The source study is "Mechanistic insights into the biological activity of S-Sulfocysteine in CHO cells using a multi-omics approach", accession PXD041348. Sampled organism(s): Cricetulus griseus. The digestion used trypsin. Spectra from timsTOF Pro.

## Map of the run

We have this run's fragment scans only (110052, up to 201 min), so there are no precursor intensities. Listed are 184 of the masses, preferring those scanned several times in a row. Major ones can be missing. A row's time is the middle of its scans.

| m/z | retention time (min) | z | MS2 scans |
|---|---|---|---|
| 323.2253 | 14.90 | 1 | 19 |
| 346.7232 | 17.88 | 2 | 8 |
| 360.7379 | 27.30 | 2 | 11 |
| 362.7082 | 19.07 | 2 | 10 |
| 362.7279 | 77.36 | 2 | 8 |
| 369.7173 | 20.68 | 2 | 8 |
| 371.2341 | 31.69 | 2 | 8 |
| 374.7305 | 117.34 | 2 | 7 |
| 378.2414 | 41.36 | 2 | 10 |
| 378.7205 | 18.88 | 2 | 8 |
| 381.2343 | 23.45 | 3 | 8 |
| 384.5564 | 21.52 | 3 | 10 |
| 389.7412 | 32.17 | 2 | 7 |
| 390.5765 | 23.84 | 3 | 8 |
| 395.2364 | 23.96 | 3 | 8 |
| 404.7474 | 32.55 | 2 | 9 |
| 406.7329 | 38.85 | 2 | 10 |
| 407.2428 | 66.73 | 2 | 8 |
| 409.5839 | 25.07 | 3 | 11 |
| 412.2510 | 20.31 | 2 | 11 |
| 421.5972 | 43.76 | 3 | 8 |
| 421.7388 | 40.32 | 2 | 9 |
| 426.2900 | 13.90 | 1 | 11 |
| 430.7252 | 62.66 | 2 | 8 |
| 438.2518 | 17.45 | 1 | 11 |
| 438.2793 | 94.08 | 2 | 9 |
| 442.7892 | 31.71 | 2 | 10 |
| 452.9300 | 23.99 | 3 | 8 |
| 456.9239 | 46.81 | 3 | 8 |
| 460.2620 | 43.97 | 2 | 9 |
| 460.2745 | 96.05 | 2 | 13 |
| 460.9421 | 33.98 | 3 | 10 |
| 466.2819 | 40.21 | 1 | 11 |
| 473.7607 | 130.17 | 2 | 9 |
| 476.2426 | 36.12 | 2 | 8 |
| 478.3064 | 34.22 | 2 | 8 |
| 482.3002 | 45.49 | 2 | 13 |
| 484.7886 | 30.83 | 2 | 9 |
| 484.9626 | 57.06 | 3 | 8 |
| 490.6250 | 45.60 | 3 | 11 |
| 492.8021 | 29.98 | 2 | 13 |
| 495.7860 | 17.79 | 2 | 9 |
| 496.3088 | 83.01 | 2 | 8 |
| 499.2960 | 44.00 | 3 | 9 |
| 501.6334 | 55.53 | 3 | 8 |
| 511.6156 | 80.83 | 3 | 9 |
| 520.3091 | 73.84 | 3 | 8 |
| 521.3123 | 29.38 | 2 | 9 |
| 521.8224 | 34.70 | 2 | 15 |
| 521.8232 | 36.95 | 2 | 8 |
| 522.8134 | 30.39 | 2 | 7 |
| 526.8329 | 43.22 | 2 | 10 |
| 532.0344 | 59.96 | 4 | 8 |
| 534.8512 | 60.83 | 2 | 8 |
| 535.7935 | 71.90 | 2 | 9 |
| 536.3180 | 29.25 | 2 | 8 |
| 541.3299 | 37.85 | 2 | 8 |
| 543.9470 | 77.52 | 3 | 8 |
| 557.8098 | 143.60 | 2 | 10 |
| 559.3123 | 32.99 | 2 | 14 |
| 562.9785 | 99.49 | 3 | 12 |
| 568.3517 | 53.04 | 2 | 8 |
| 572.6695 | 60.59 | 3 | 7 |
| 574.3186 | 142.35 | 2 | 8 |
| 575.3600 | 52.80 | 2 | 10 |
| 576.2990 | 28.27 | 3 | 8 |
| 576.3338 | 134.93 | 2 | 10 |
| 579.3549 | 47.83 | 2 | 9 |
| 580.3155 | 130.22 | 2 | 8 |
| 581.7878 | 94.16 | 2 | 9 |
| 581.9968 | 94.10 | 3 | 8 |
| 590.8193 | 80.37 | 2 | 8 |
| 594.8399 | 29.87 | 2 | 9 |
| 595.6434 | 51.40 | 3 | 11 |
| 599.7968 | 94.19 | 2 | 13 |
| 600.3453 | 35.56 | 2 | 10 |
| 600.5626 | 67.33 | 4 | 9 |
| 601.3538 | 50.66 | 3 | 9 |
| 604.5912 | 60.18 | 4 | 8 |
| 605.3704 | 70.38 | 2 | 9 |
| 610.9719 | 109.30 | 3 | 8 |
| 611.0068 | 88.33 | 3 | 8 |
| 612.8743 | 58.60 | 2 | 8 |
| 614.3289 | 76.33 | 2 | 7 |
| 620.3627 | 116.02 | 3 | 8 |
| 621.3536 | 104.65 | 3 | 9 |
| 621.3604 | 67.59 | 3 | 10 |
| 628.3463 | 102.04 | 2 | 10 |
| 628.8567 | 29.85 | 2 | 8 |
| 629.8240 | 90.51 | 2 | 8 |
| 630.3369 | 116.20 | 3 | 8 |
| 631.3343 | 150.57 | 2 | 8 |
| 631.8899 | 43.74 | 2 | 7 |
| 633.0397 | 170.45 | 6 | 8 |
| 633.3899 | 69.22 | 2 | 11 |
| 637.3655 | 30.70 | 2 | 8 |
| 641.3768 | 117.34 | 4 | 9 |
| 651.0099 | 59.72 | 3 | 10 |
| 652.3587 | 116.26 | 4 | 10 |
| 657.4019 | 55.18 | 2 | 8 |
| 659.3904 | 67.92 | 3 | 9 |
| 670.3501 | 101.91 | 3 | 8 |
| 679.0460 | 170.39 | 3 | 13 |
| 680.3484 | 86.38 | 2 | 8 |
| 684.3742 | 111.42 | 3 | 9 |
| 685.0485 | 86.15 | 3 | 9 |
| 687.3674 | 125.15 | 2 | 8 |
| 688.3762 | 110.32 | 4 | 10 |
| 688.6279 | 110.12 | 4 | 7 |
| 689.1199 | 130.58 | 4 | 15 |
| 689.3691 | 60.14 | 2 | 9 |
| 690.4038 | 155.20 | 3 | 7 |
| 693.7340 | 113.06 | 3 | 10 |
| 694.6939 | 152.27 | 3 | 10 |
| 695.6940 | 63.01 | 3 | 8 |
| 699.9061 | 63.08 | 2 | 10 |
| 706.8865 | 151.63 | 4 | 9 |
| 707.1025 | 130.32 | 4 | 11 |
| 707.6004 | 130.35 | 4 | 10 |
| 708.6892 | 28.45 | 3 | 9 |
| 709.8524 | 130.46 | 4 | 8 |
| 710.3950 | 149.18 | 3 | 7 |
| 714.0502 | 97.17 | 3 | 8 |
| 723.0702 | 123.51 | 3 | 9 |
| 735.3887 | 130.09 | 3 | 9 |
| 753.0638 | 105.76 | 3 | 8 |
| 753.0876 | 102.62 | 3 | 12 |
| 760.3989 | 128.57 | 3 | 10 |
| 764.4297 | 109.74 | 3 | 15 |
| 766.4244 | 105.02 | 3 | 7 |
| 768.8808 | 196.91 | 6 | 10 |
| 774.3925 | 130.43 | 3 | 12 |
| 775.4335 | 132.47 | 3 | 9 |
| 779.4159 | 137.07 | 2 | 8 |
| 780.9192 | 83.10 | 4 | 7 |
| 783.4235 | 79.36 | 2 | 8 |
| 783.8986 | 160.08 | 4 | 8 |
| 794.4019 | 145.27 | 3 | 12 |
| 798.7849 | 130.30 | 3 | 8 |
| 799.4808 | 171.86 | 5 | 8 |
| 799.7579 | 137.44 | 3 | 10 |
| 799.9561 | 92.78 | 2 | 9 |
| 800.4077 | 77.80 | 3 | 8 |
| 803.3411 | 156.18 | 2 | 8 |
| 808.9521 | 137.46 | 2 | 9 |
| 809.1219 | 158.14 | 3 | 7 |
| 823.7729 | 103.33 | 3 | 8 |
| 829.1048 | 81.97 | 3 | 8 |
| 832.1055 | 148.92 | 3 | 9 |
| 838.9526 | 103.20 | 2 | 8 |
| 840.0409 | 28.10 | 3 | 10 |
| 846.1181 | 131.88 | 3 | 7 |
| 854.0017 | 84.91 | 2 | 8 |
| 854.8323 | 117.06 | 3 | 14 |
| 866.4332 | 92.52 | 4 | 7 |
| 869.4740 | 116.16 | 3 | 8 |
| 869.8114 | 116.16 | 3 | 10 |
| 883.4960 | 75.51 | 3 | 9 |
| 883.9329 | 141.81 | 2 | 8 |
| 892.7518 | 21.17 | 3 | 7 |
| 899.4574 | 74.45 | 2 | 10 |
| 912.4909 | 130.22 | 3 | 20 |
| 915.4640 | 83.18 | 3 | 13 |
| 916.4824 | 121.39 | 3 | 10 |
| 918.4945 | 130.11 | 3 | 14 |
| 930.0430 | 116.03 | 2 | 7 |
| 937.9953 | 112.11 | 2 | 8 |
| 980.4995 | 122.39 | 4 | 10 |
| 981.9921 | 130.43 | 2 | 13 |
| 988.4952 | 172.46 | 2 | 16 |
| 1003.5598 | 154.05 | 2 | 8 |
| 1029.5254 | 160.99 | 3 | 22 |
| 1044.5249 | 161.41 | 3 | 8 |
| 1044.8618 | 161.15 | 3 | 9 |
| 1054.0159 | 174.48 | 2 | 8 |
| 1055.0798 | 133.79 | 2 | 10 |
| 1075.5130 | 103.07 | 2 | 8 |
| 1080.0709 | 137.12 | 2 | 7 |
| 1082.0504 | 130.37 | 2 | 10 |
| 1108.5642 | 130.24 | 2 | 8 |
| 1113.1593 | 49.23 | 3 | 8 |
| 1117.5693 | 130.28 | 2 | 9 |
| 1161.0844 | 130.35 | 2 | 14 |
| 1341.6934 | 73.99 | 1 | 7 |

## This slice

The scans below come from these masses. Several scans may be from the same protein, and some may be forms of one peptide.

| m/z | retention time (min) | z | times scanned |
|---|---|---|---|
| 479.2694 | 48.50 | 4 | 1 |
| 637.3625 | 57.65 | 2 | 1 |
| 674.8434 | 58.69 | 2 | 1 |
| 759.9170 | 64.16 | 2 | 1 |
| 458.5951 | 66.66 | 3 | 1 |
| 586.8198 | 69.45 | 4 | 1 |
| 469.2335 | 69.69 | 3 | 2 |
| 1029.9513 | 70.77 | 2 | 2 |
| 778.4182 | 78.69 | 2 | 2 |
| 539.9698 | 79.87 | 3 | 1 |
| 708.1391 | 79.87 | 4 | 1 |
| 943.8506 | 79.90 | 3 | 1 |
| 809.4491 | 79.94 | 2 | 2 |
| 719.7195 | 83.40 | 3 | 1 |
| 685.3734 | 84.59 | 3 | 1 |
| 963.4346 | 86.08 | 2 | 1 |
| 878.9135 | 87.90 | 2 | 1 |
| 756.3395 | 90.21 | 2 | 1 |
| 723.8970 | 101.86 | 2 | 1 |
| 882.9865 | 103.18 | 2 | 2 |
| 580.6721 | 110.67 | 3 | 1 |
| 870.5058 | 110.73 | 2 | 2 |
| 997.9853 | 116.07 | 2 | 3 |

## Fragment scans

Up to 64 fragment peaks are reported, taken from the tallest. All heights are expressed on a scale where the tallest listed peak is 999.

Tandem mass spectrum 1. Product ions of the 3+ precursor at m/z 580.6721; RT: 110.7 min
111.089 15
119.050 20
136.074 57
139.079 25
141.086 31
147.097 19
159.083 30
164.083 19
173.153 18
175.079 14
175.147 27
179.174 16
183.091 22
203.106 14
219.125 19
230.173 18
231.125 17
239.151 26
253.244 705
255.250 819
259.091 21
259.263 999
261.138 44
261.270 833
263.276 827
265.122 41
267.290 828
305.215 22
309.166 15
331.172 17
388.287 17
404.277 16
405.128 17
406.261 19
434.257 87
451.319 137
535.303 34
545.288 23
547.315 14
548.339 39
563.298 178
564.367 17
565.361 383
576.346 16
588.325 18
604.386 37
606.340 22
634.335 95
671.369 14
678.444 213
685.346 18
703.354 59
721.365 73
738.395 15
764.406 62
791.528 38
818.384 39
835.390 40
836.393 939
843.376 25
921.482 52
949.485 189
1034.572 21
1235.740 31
Possible identities:
1) [+304.2071]-EEASDLLLNK[+304.2071] (prob. 99%)
Source protein: Unconventional myosin-Ie isoform X2 (Myo1e, A0A9J7GXG6)
Peak annotations:
* 451.32 = y1
* 565.36 = y2
* 678.44 = y3
* 791.53 = y4
* 434.26 = b1
* 563.30 = b2
* 634.34 = b3
* 721.37 = b4
* 836.39 = b5
* 949.49 = b6
* 548.34 = y2-NH3
* 545.29 = b2-H2O
* 703.35 = b4-H2O
* 818.38 = b5-H2O
* 406.26 = a1
* 535.30 = a2
* 606.34 = a3
* 921.48 = a6
* 305.22 = intact tag

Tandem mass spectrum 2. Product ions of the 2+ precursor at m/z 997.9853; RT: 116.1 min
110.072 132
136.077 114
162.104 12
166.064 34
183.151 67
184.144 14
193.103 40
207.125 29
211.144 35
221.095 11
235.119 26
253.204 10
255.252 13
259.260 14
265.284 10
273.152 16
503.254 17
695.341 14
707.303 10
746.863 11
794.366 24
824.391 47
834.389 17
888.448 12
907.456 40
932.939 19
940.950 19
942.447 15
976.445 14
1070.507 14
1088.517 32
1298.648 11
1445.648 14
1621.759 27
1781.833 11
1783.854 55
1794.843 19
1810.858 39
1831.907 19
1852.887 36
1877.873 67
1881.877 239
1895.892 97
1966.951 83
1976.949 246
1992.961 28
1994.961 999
Possible identities: not identified

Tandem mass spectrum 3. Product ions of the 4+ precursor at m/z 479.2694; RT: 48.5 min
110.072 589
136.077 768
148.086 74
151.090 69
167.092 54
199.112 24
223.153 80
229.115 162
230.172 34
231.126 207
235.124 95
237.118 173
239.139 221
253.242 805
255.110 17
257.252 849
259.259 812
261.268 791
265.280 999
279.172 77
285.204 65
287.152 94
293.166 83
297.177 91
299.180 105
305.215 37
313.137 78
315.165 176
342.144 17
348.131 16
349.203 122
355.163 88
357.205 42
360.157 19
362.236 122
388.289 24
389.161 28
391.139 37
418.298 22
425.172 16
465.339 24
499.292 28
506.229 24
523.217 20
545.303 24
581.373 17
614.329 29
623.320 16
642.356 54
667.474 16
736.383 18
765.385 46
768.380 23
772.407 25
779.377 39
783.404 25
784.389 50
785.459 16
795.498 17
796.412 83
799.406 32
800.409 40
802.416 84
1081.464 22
Possible identities:
1) [+304.2071]-GHDPK[+304.2071]EPEQLR (prob. 45%)
Source protein: Heterogeneous nuclear ribonucleoprotein A3 (Hnrnpa3, A0A8C2LP26), if the peptide is right
Peak annotations:
* 545.30 = y4
* 642.36 = y5
* 362.24 = b1
* 499.29 = b2
* 110.07 = imm. H
* 305.22 = intact tag

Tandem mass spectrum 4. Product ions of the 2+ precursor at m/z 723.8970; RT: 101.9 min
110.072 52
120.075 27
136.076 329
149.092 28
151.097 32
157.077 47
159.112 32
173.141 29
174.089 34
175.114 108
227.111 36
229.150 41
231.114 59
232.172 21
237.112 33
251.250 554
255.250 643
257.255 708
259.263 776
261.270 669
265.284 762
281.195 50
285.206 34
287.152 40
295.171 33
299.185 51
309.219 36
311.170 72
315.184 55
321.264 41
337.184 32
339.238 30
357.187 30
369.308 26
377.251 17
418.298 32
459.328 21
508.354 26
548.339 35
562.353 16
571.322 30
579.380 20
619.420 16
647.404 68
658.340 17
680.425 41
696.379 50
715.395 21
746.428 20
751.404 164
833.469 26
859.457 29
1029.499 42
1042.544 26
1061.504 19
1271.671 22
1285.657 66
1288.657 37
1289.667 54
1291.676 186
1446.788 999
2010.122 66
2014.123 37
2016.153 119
Possible identities:
1) [+304.2071]-IYDYNSVIR (prob. 90%)
Source protein: Sorting nexin-9 (H671_2g5527, A0A061IJ46)
Peak annotations:
* 751.40 = y6
* 1029.50 = y8
* 418.30 = b1
* 696.38 = b3
* 859.46 = b4
* 571.32 = y5-NH3
* 715.40 = precursor-NH3 2+
* 1446.79 = precursor
* 136.08 = imm. Y

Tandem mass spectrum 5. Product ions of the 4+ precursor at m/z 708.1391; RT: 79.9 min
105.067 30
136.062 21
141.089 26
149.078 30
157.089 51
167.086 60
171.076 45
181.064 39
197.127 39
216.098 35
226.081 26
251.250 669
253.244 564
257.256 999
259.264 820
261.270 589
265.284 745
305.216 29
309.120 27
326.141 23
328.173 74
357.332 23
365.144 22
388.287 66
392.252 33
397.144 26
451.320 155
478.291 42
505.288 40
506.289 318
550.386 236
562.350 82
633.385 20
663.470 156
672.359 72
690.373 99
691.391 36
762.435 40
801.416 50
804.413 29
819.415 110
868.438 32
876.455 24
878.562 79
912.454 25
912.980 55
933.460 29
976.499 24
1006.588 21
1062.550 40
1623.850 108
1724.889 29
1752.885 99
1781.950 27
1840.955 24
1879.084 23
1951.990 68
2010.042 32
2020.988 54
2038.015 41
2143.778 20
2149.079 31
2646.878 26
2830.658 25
Possible identities:
1) [+304.2071]-SNPSENEEK[+304.2071]EAQSQLVK[+304.2071] (prob. 99%)
Source protein: DnaJ homolog subfamily C member 3 (Dnajc3, A0A8C2MIN1)
Peak annotations:
* 451.32 = y1
* 550.39 = y2
* 663.47 = y3
* 878.56 = y5
* 392.25 = b1
* 506.29 = b2
* 690.37 = b4
* 819.42 = b5
* 933.46 = b6
* 1623.85 = b9
* 1752.89 = b10
* 912.45 = b11 2+
* 1951.99 = b12
* 976.50 = b12 2+
* 1879.08 = y11-H2O
* 672.36 = b4-H2O
* 801.42 = b5-H2O
* 868.44 = b10-NH3 2+
* 2020.99 = b13-H2O
* 2149.08 = b14-H2O
* 478.29 = a2
* 1724.89 = a10
* 633.39 = internal K[+304.2071]EA
* 691.39 = internal EEK[+304.2071]
* 762.44 = internal EK[+304.2071]EA
* 305.22 = intact tag

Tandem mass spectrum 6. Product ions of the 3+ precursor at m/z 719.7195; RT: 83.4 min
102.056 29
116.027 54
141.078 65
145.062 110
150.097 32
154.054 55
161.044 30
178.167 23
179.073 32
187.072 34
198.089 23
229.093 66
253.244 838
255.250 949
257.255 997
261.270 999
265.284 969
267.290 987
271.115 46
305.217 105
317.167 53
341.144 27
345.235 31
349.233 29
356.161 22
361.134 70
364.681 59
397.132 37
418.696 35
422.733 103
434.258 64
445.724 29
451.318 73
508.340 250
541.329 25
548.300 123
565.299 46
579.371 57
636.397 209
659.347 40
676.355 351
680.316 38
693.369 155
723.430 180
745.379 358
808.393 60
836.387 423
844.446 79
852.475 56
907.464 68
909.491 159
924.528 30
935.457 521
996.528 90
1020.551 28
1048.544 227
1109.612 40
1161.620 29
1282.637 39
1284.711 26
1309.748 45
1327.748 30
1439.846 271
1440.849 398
Possible identities:
1) [+304.2071]-ENQC[+57.0215]VIISGESGAGK[+304.2071] (prob. 99%)
Source protein: Unconventional myosin-Ie isoform X2 (Myo1e, A0A9J7GXG6)
Peak annotations:
* 451.32 = y1
* 508.34 = y2
* 579.37 = y3
* 636.40 = y4
* 723.43 = y5
* 852.48 = y6
* 909.49 = y7
* 996.53 = y8
* 1109.61 = y9
* 434.26 = b1
* 548.30 = b2
* 676.36 = b3
* 836.39 = b4
* 935.46 = b5
* 1048.54 = b6
* 1161.62 = b7
* 808.39 = a4
* 907.46 = a5
* 1020.55 = a6
* 361.13 = internal SGES
* 102.06 = imm. E

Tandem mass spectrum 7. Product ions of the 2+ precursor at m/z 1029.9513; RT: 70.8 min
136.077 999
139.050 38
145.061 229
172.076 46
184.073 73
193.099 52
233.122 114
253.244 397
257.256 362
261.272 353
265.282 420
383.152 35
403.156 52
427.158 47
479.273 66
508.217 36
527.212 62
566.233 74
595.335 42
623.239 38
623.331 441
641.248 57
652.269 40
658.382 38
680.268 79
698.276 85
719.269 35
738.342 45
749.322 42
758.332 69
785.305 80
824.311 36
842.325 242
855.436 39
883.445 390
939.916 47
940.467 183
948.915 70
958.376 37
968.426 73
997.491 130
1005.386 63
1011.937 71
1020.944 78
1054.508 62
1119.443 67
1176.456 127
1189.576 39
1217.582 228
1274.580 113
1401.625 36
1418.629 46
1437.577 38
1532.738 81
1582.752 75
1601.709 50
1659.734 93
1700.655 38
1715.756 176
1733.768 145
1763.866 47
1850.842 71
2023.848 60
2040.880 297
Possible identities:
1) [+304.2071]-SSGSPYGGGYGSGGGSGGYGS (prob. 99%)
Source protein: Heterogeneous nuclear ribonucleoprotein A3 (Hnrnpa3, A0A8C2LP26)
Peak annotations:
* 383.15 = y4
* 527.21 = y6
* 641.25 = y8
* 698.28 = y9
* 785.31 = y10
* 842.33 = y11
* 1005.39 = y12
* 1119.44 = y14
* 1176.46 = y15
* 479.27 = b2
* 623.33 = b4
* 883.45 = b6
* 940.47 = b7
* 997.49 = b8
* 1054.51 = b9
* 1217.58 = b10
* 1274.58 = b11
* 1418.63 = b13
* 1733.77 = b18
* 145.06 = y2-H2O
* 623.24 = y8-H2O
* 680.27 = y9-H2O
* 824.31 = y11-H2O
* 1601.71 = b16-H2O
* 1715.76 = b18-H2O
* 595.34 = a4
* 1189.58 = a10
* 1020.94 = precursor-H2O 2+
* 136.08 = imm. Y

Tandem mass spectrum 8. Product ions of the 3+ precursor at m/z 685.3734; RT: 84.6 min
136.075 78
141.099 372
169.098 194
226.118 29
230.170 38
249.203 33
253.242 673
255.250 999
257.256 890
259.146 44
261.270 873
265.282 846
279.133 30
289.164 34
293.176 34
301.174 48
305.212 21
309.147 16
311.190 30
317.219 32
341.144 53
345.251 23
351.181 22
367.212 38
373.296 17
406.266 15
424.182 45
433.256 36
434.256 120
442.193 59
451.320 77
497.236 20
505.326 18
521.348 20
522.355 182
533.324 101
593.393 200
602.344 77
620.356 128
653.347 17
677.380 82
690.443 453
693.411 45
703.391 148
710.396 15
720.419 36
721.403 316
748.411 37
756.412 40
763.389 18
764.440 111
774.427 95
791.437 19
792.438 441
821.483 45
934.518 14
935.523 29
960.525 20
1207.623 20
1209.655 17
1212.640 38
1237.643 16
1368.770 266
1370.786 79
Possible identities:
1) [+304.2071]-EVSTAPAGTDMPAAK[+304.2071] (prob. 99%)
Source protein: Polycomb protein EED (Eed, A0A8C2LI29)
Peak annotations:
* 451.32 = y1
* 522.36 = y2
* 593.39 = y3
* 690.44 = y4
* 821.48 = y5
* 434.26 = b1
* 533.32 = b2
* 620.36 = b3
* 721.40 = b4
* 792.44 = b5
* 960.53 = b7
* 602.34 = b3-H2O
* 703.39 = b4-H2O
* 774.43 = b5-H2O
* 505.33 = a2
* 693.41 = a4
* 764.44 = a5
* 226.12 = internal PAG
* 442.19 = internal PAGTD
* 305.21 = intact tag

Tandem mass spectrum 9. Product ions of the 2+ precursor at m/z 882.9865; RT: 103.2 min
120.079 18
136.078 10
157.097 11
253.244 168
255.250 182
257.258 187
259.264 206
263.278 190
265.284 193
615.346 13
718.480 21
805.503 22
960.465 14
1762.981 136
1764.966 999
Possible identities:
1) [+304.2071]-FYTEDSPGLK[+304.2071] (prob. 90%)
Source protein: Protein transport protein Sec61 subunit beta (Sec61b, G3H7H4)
Peak annotations:
* 718.48 = y4
* 805.50 = y5
* 615.35 = b2
* 960.47 = b5
* 1764.97 = precursor
* 120.08 = imm. F
* 136.08 = imm. Y

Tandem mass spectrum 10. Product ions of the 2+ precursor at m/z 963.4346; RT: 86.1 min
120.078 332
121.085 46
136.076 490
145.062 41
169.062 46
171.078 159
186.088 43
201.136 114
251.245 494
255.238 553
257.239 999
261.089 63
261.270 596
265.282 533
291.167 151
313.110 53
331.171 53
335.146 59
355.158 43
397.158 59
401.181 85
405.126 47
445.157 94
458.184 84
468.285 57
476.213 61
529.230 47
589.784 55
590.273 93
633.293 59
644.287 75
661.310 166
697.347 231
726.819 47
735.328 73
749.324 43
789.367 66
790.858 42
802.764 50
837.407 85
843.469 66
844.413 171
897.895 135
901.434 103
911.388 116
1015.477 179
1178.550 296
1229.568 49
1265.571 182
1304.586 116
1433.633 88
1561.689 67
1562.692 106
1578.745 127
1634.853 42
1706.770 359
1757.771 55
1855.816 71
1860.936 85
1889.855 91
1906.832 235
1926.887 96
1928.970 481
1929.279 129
Possible identities:
1) [+304.2071]-YNDFGNYSGQQQSN (prob. 99%)
Source protein: Heterogeneous nuclear ribonucleoprotein A3 (Hnrnpa3, A0A8C2LP26)
Peak annotations:
* 476.21 = y4
* 911.39 = y8
* 468.29 = b1
* 697.35 = b3
* 844.41 = b4
* 901.43 = b5
* 1015.48 = b6
* 1178.55 = b7
* 1265.57 = b8
* 1706.77 = b12
* 1304.59 = b9-H2O
* 1433.63 = b10-NH3
* 1561.69 = b11-NH3
* 120.08 = imm. F
* 136.08 = imm. Y
* 1562.69 = b11-NH3 isotope

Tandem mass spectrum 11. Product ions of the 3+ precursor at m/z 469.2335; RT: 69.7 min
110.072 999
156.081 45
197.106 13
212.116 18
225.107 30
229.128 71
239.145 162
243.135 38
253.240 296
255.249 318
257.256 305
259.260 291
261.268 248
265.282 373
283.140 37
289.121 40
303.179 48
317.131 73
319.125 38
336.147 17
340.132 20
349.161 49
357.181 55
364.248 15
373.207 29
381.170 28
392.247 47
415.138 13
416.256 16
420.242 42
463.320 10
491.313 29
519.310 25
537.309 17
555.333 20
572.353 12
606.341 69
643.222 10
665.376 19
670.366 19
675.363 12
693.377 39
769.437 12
Possible identities: unidentified

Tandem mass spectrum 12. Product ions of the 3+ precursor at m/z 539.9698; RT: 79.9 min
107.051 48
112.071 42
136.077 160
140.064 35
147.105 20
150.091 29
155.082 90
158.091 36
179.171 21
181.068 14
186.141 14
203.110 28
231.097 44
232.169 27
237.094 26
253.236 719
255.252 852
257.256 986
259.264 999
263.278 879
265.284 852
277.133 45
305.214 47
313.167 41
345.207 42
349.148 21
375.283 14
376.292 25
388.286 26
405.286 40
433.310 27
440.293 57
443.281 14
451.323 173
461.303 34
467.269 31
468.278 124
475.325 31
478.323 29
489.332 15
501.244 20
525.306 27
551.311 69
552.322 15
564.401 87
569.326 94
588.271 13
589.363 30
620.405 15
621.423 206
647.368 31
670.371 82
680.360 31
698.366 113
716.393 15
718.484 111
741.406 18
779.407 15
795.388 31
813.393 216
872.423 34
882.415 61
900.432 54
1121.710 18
Relative to scan 9, this peptide measures about 147.07 Da lighter. Recurring here: that scan's y4. Moved by the same mass: scan 9's b2 to 468.28 (b1 here), b5 to 813.39 (b4 here).
Possible identities:
1) [+304.2071]-YTEDSPGLK[+304.2071] (prob. 99%)
Source protein: Protein transport protein Sec61 subunit beta (Sec61b, G3H7H4)
Peak annotations:
* 451.32 = y1
* 564.40 = y2
* 621.42 = y3
* 718.48 = y4
* 468.28 = b1
* 569.33 = b2
* 698.37 = b3
* 813.39 = b4
* 900.43 = b5
* 433.31 = y1-H2O
* 551.31 = b2-H2O
* 680.36 = b3-H2O
* 795.39 = b4-H2O
* 882.42 = b5-H2O
* 670.37 = a3
* 136.08 = imm. Y
* 305.21 = intact tag

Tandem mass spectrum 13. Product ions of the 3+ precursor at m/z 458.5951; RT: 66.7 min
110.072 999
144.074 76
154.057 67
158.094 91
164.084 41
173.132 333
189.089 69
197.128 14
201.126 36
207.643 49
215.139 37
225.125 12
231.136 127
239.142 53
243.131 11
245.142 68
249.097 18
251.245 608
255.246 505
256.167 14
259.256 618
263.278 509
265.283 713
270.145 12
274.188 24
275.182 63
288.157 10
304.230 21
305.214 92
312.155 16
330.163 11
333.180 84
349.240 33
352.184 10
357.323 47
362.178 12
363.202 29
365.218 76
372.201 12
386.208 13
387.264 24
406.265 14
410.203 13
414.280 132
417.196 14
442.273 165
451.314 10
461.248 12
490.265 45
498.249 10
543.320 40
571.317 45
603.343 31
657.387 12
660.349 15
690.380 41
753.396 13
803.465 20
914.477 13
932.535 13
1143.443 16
Possible identities:
1) [+304.2071]-HELSLSEVR (prob. 85%)
Source protein: DnaJ homolog subfamily C member 3 (Dnajc3, A0A8C2MIN1)
Peak annotations:
* 274.19 = y2
* 490.27 = y4
* 603.34 = y5
* 690.38 = y6
* 803.47 = y7
* 442.27 = b1
* 571.32 = b2
* 158.09 = y1-NH3
* 386.21 = y3-NH3
* 414.28 = a1
* 543.32 = a2
* 270.15 = internal SLS-H2O
* 288.16 = internal SLS
* 417.20 = internal SLSE
* 110.07 = imm. H
* 305.21 = intact tag

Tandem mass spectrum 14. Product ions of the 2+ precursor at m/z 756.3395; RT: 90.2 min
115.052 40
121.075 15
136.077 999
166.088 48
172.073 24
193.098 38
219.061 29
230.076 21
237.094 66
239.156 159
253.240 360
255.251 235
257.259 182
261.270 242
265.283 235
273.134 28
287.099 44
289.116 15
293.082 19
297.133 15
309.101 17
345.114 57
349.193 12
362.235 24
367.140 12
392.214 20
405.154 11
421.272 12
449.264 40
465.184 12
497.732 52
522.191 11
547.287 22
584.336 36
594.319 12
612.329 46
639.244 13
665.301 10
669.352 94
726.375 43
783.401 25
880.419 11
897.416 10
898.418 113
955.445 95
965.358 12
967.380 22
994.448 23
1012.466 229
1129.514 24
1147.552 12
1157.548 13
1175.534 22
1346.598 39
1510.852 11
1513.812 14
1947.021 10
Possible identities:
1) [+304.2071]-GSYGGGDGGYNGF (prob. 99%)
Source protein: Heterogeneous nuclear ribonucleoprotein A3 (Hnrnpa3, A0A8C2LP26)
Peak annotations:
* 166.09 = y1
* 362.24 = b1
* 449.26 = b2
* 612.33 = b3
* 669.35 = b4
* 726.38 = b5
* 783.40 = b6
* 898.42 = b7
* 955.45 = b8
* 1012.47 = b9
* 1175.53 = b10
* 1346.60 = b12
* 594.32 = b3-H2O
* 880.42 = b7-H2O
* 994.45 = b9-H2O
* 421.27 = a2
* 584.34 = a3
* 172.07 = internal NG
* 230.08 = internal GGD
* 287.10 = internal GGGD
* 136.08 = imm. Y

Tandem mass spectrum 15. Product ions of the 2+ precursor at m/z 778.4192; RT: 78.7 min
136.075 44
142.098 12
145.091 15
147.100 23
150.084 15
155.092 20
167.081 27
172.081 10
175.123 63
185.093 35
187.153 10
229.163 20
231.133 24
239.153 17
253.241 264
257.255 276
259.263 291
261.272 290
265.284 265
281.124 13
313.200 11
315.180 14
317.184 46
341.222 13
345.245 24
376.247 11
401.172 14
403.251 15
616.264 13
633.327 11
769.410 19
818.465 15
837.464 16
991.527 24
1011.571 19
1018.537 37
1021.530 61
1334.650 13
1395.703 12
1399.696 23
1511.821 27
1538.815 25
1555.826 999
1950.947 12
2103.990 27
Possible identities:
1) [+304.2071]-TEPSVAEYTVR (prob. 90%)
Source protein: DnaJ homolog subfamily C member 3 (Dnajc3, A0A8C2MIN1)
Peak annotations:
* 1021.53 = y9
* 818.47 = b5
* 1018.54 = b7
* 769.41 = precursor-H2O 2+
* 1555.83 = precursor
* 136.08 = imm. Y

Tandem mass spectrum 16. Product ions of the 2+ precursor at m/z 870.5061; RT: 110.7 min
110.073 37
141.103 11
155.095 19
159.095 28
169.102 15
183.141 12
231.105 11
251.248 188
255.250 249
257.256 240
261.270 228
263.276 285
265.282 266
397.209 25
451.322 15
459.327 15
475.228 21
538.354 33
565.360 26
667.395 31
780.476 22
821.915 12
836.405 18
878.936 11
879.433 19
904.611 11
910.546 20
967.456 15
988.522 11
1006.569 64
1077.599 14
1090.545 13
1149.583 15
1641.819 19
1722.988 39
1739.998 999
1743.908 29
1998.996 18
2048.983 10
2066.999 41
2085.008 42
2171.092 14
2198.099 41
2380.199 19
The same neutral mass as scan 1, in a different charge state and at about the same time. Recurring here: that scan's b5, y1 and y2.
Possible identities:
1) [+304.2071]-EEASDLLLNK[+304.2071] (prob. 90%)
Source protein: Unconventional myosin-Ie isoform X2 (Myo1e, A0A9J7GXG6)
Peak annotations:
* 451.32 = y1
* 565.36 = y2
* 904.61 = y5
* 836.41 = b5
* 1740.00 = precursor
Likely interfering peptide: [+304.2071]-SEEETSPLVTHQNPSGSLVTAPELESK[+304.2071]/4 at m/z 869.46, with y2 538.35, y3 667.40, y4 780.48, b6 967.46, y6 1006.57, b17 2085.01, b18 2198.10

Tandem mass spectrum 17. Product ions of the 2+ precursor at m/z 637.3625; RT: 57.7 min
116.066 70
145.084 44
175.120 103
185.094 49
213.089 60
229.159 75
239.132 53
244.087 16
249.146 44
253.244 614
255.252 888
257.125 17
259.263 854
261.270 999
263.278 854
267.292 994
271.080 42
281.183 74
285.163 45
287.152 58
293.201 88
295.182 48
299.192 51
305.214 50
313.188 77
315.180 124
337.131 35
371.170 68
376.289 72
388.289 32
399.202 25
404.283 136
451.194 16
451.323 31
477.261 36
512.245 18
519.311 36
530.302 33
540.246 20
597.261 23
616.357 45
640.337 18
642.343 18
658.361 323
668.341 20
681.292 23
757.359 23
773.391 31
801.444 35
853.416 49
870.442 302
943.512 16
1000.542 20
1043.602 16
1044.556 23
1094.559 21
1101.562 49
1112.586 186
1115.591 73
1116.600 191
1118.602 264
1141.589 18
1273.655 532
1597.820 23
Possible identities:
1) [+304.2071]-VPDQGAAGVR (prob. 90%)
Source protein: Unconventional myosin-Ie isoform X2 (Myo1e, A0A9J7GXG6)
Peak annotations:
* 175.12 = y1
* 530.30 = y6
* 658.36 = y7
* 773.39 = y8
* 870.44 = y9
* 404.28 = b1
* 616.36 = b3
* 801.44 = b5
* 943.51 = b7
* 1000.54 = b8
* 853.42 = y9-NH3
* 376.29 = a1
* 305.21 = intact tag

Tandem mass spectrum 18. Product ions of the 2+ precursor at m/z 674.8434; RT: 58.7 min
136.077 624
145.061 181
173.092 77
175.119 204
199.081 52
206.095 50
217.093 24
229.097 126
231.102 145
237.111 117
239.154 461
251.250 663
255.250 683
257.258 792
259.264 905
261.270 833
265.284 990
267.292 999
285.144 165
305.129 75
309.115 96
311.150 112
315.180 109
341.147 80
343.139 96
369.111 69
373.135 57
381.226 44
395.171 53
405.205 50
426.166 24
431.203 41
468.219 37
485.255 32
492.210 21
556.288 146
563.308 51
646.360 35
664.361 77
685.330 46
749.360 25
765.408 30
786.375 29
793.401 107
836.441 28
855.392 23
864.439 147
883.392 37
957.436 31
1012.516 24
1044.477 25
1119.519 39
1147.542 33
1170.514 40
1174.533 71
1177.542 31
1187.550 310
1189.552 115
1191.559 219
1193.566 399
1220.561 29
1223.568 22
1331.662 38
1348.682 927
Possible identities:
1) [+304.2071]-SGNTEAFYR (prob. 90%)
Source protein: DnaJ homolog subfamily C member 3 (Dnajc3, A0A8C2MIN1)
Peak annotations:
* 175.12 = y1
* 485.26 = y3
* 556.29 = y4
* 685.33 = y5
* 786.38 = y6
* 957.44 = y8
* 563.31 = b3
* 664.36 = b4
* 793.40 = b5
* 864.44 = b6
* 468.22 = y3-NH3
* 883.39 = y7-NH3
* 765.41 = a5
* 836.44 = a6
* 1348.68 = precursor
* 136.08 = imm. Y

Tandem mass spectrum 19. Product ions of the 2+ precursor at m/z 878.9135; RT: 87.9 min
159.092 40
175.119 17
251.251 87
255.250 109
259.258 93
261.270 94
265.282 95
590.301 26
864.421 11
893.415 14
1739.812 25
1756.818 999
Possible identities:
1) [+304.2071]-SGNWDSTDAWGTR (prob. 90%)
Source protein: Sorting nexin-9 (H671_2g5527, A0A061IJ46)
Peak annotations:
* 175.12 = y1
* 590.30 = y5
* 893.42 = y8
* 864.42 = b5
* 1756.82 = precursor
* 159.09 = imm. W

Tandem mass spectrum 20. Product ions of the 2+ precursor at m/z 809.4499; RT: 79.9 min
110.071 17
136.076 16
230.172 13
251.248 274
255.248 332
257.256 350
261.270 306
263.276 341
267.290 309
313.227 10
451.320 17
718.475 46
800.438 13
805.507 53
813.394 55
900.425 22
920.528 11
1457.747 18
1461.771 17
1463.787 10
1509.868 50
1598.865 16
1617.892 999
The same neutral mass as scan 12, at another charge and at about the same time. The peaks in common include that scan's b4, b5, y1 and y4.
Possible identities:
1) [+304.2071]-YTEDSPGLK[+304.2071] (prob. 90%)
Source protein: Protein transport protein Sec61 subunit beta (Sec61b, G3H7H4)
Peak annotations:
* 451.32 = y1
* 718.48 = y4
* 805.51 = y5
* 920.53 = y6
* 813.39 = b4
* 900.43 = b5
* 800.44 = precursor-H2O 2+
* 1617.89 = precursor
* 136.08 = imm. Y

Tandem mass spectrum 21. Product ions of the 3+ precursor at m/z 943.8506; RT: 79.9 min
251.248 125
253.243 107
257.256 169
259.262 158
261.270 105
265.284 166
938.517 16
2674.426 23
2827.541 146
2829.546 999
Possible identities:
1) [+304.2071]-SNPSENEEK[+304.2071]EAQSQLVK[+304.2071] (prob. 60%)
Source protein: DnaJ homolog subfamily C member 3 (Dnajc3, A0A8C2MIN1), if the peptide is right
Peak annotations:
* 2829.55 = precursor

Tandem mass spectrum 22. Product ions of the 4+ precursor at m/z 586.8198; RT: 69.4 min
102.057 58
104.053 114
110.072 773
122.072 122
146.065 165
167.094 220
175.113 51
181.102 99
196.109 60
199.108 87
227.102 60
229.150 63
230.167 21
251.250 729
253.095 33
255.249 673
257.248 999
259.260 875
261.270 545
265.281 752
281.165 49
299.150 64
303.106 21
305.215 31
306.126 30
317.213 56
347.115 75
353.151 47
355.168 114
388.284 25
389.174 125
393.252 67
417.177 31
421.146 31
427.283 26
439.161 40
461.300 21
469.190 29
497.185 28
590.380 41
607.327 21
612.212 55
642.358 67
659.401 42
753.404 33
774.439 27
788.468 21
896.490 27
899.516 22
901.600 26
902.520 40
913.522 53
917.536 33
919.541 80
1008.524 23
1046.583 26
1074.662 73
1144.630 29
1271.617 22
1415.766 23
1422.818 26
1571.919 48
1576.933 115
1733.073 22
Possible identities:
1) [+42.0106]-MEGHDPK[+304.2071]EPEQLRK[+304.2071] (prob. 90%)
Source protein: a variant or close relative of Heterogeneous nuclear ribonucleoprotein A3 (Hnrnpa3, A0A8C2LP26)
Peak annotations:
* 1074.66 = y6
* 1733.07 = y9
* 303.11 = b2
* 497.19 = b4
* 612.21 = b5
* 146.07 = a1
* 469.19 = a4
* 102.06 = imm. E
* 104.05 = imm. M
* 110.07 = imm. H
* 305.22 = intact tag

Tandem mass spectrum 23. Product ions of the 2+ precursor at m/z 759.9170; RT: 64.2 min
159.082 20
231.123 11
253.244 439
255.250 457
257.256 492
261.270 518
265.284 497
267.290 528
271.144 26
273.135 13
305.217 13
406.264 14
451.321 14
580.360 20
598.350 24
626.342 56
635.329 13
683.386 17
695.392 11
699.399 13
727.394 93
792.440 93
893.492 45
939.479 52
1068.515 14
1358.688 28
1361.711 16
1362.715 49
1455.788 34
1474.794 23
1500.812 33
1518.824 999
Possible identities:
1) [+304.2071]-TGYTPDEK[+304.2071] (prob. 90%)
Source protein: NADH dehydrogenase [ubiquinone] 1 beta subcomplex subunit 6 (Ndufb6, A0A061IFB8)
Peak annotations:
* 451.32 = y1
* 580.36 = y2
* 695.39 = y3
* 792.44 = y4
* 893.49 = y5
* 406.26 = b1
* 626.34 = b3
* 727.39 = b4
* 939.48 = b6
* 1068.52 = b7
* 598.35 = a3
* 699.40 = a4
* 1518.82 = precursor
* 305.22 = intact tag

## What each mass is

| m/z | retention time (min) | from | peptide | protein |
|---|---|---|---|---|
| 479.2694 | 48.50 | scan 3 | [+304.2071]-GHDPK[+304.2071]EPEQLR (only a guess) | Hnrnpa3, if the peptide is right |
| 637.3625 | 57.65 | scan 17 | [+304.2071]-VPDQGAAGVR | Myo1e |
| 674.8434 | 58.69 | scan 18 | [+304.2071]-SGNTEAFYR | Dnajc3 |
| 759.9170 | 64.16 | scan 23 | [+304.2071]-TGYTPDEK[+304.2071] | Ndufb6 |
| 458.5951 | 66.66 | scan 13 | [+304.2071]-HELSLSEVR | Dnajc3 |
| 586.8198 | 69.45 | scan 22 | [+42.0106]-MEGHDPK[+304.2071]EPEQLRK[+304.2071] | a variant or close relative of Hnrnpa3 |
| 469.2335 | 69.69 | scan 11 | unassigned | - |
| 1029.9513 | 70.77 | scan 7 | [+304.2071]-SSGSPYGGGYGSGGGSGGYGS | Hnrnpa3 |
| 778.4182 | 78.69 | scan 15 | [+304.2071]-TEPSVAEYTVR | Dnajc3 |
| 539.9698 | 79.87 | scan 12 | [+304.2071]-YTEDSPGLK[+304.2071] | Sec61b |
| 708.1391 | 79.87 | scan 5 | [+304.2071]-SNPSENEEK[+304.2071]EAQSQLVK[+304.2071] | Dnajc3 |
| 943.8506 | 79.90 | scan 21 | [+304.2071]-SNPSENEEK[+304.2071]EAQSQLVK[+304.2071] (uncertain) | Dnajc3, if the peptide is right |
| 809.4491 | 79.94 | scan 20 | [+304.2071]-YTEDSPGLK[+304.2071] | Sec61b |
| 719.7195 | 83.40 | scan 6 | [+304.2071]-ENQC[+57.0215]VIISGESGAGK[+304.2071] | Myo1e |
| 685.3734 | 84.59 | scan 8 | [+304.2071]-EVSTAPAGTDMPAAK[+304.2071] | Eed |
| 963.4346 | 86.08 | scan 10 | [+304.2071]-YNDFGNYSGQQQSN | Hnrnpa3 |
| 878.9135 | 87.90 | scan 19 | [+304.2071]-SGNWDSTDAWGTR | Sorting nexin-9 (A0A061IJ46) |
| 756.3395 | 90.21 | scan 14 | [+304.2071]-GSYGGGDGGYNGF | Hnrnpa3 |
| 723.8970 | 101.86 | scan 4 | [+304.2071]-IYDYNSVIR | Sorting nexin-9 (A0A061IJ46) |
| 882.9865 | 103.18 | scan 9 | [+304.2071]-FYTEDSPGLK[+304.2071] | Sec61b |
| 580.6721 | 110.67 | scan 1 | [+304.2071]-EEASDLLLNK[+304.2071] | Myo1e |
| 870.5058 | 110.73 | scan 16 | [+304.2071]-EEASDLLLNK[+304.2071] | Myo1e |
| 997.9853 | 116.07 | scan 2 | unassigned | - |

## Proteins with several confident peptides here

- Scans 1, 6, 16 and 17: 3 peptides of Unconventional myosin-Ie isoform X2 (Myo1e, A0A9J7GXG6). These scans cover residues 112-126, 728-737 and 1027-1036 of its 1115 residues.
- Scans 4 and 19: 2 peptides of Sorting nexin-9 (H671_2g5527, A0A061IJ46). These scans cover residues 109-121 and 574-582 of its 835 residues.
- Scans 5, 13, 15 and 18: 4 peptides of DnaJ homolog subfamily C member 3 (Dnajc3, A0A8C2MIN1). These scans cover residues 134-150, 219-227, 238-246 and 297-307 of its 504 residues. Scan 21 may belong here too.
- Scans 7, 10, 14 and 22: 4 peptides of Heterogeneous nuclear ribonucleoprotein A3 (Hnrnpa3, A0A8C2LP26) or of its close relatives. Scan 3 may belong here too.
- Scans 9, 12 and 20: 2 peptides of Protein transport protein Sec61 subunit beta (Sec61b, G3H7H4). These scans cover residues 58-67 of its 96 residues.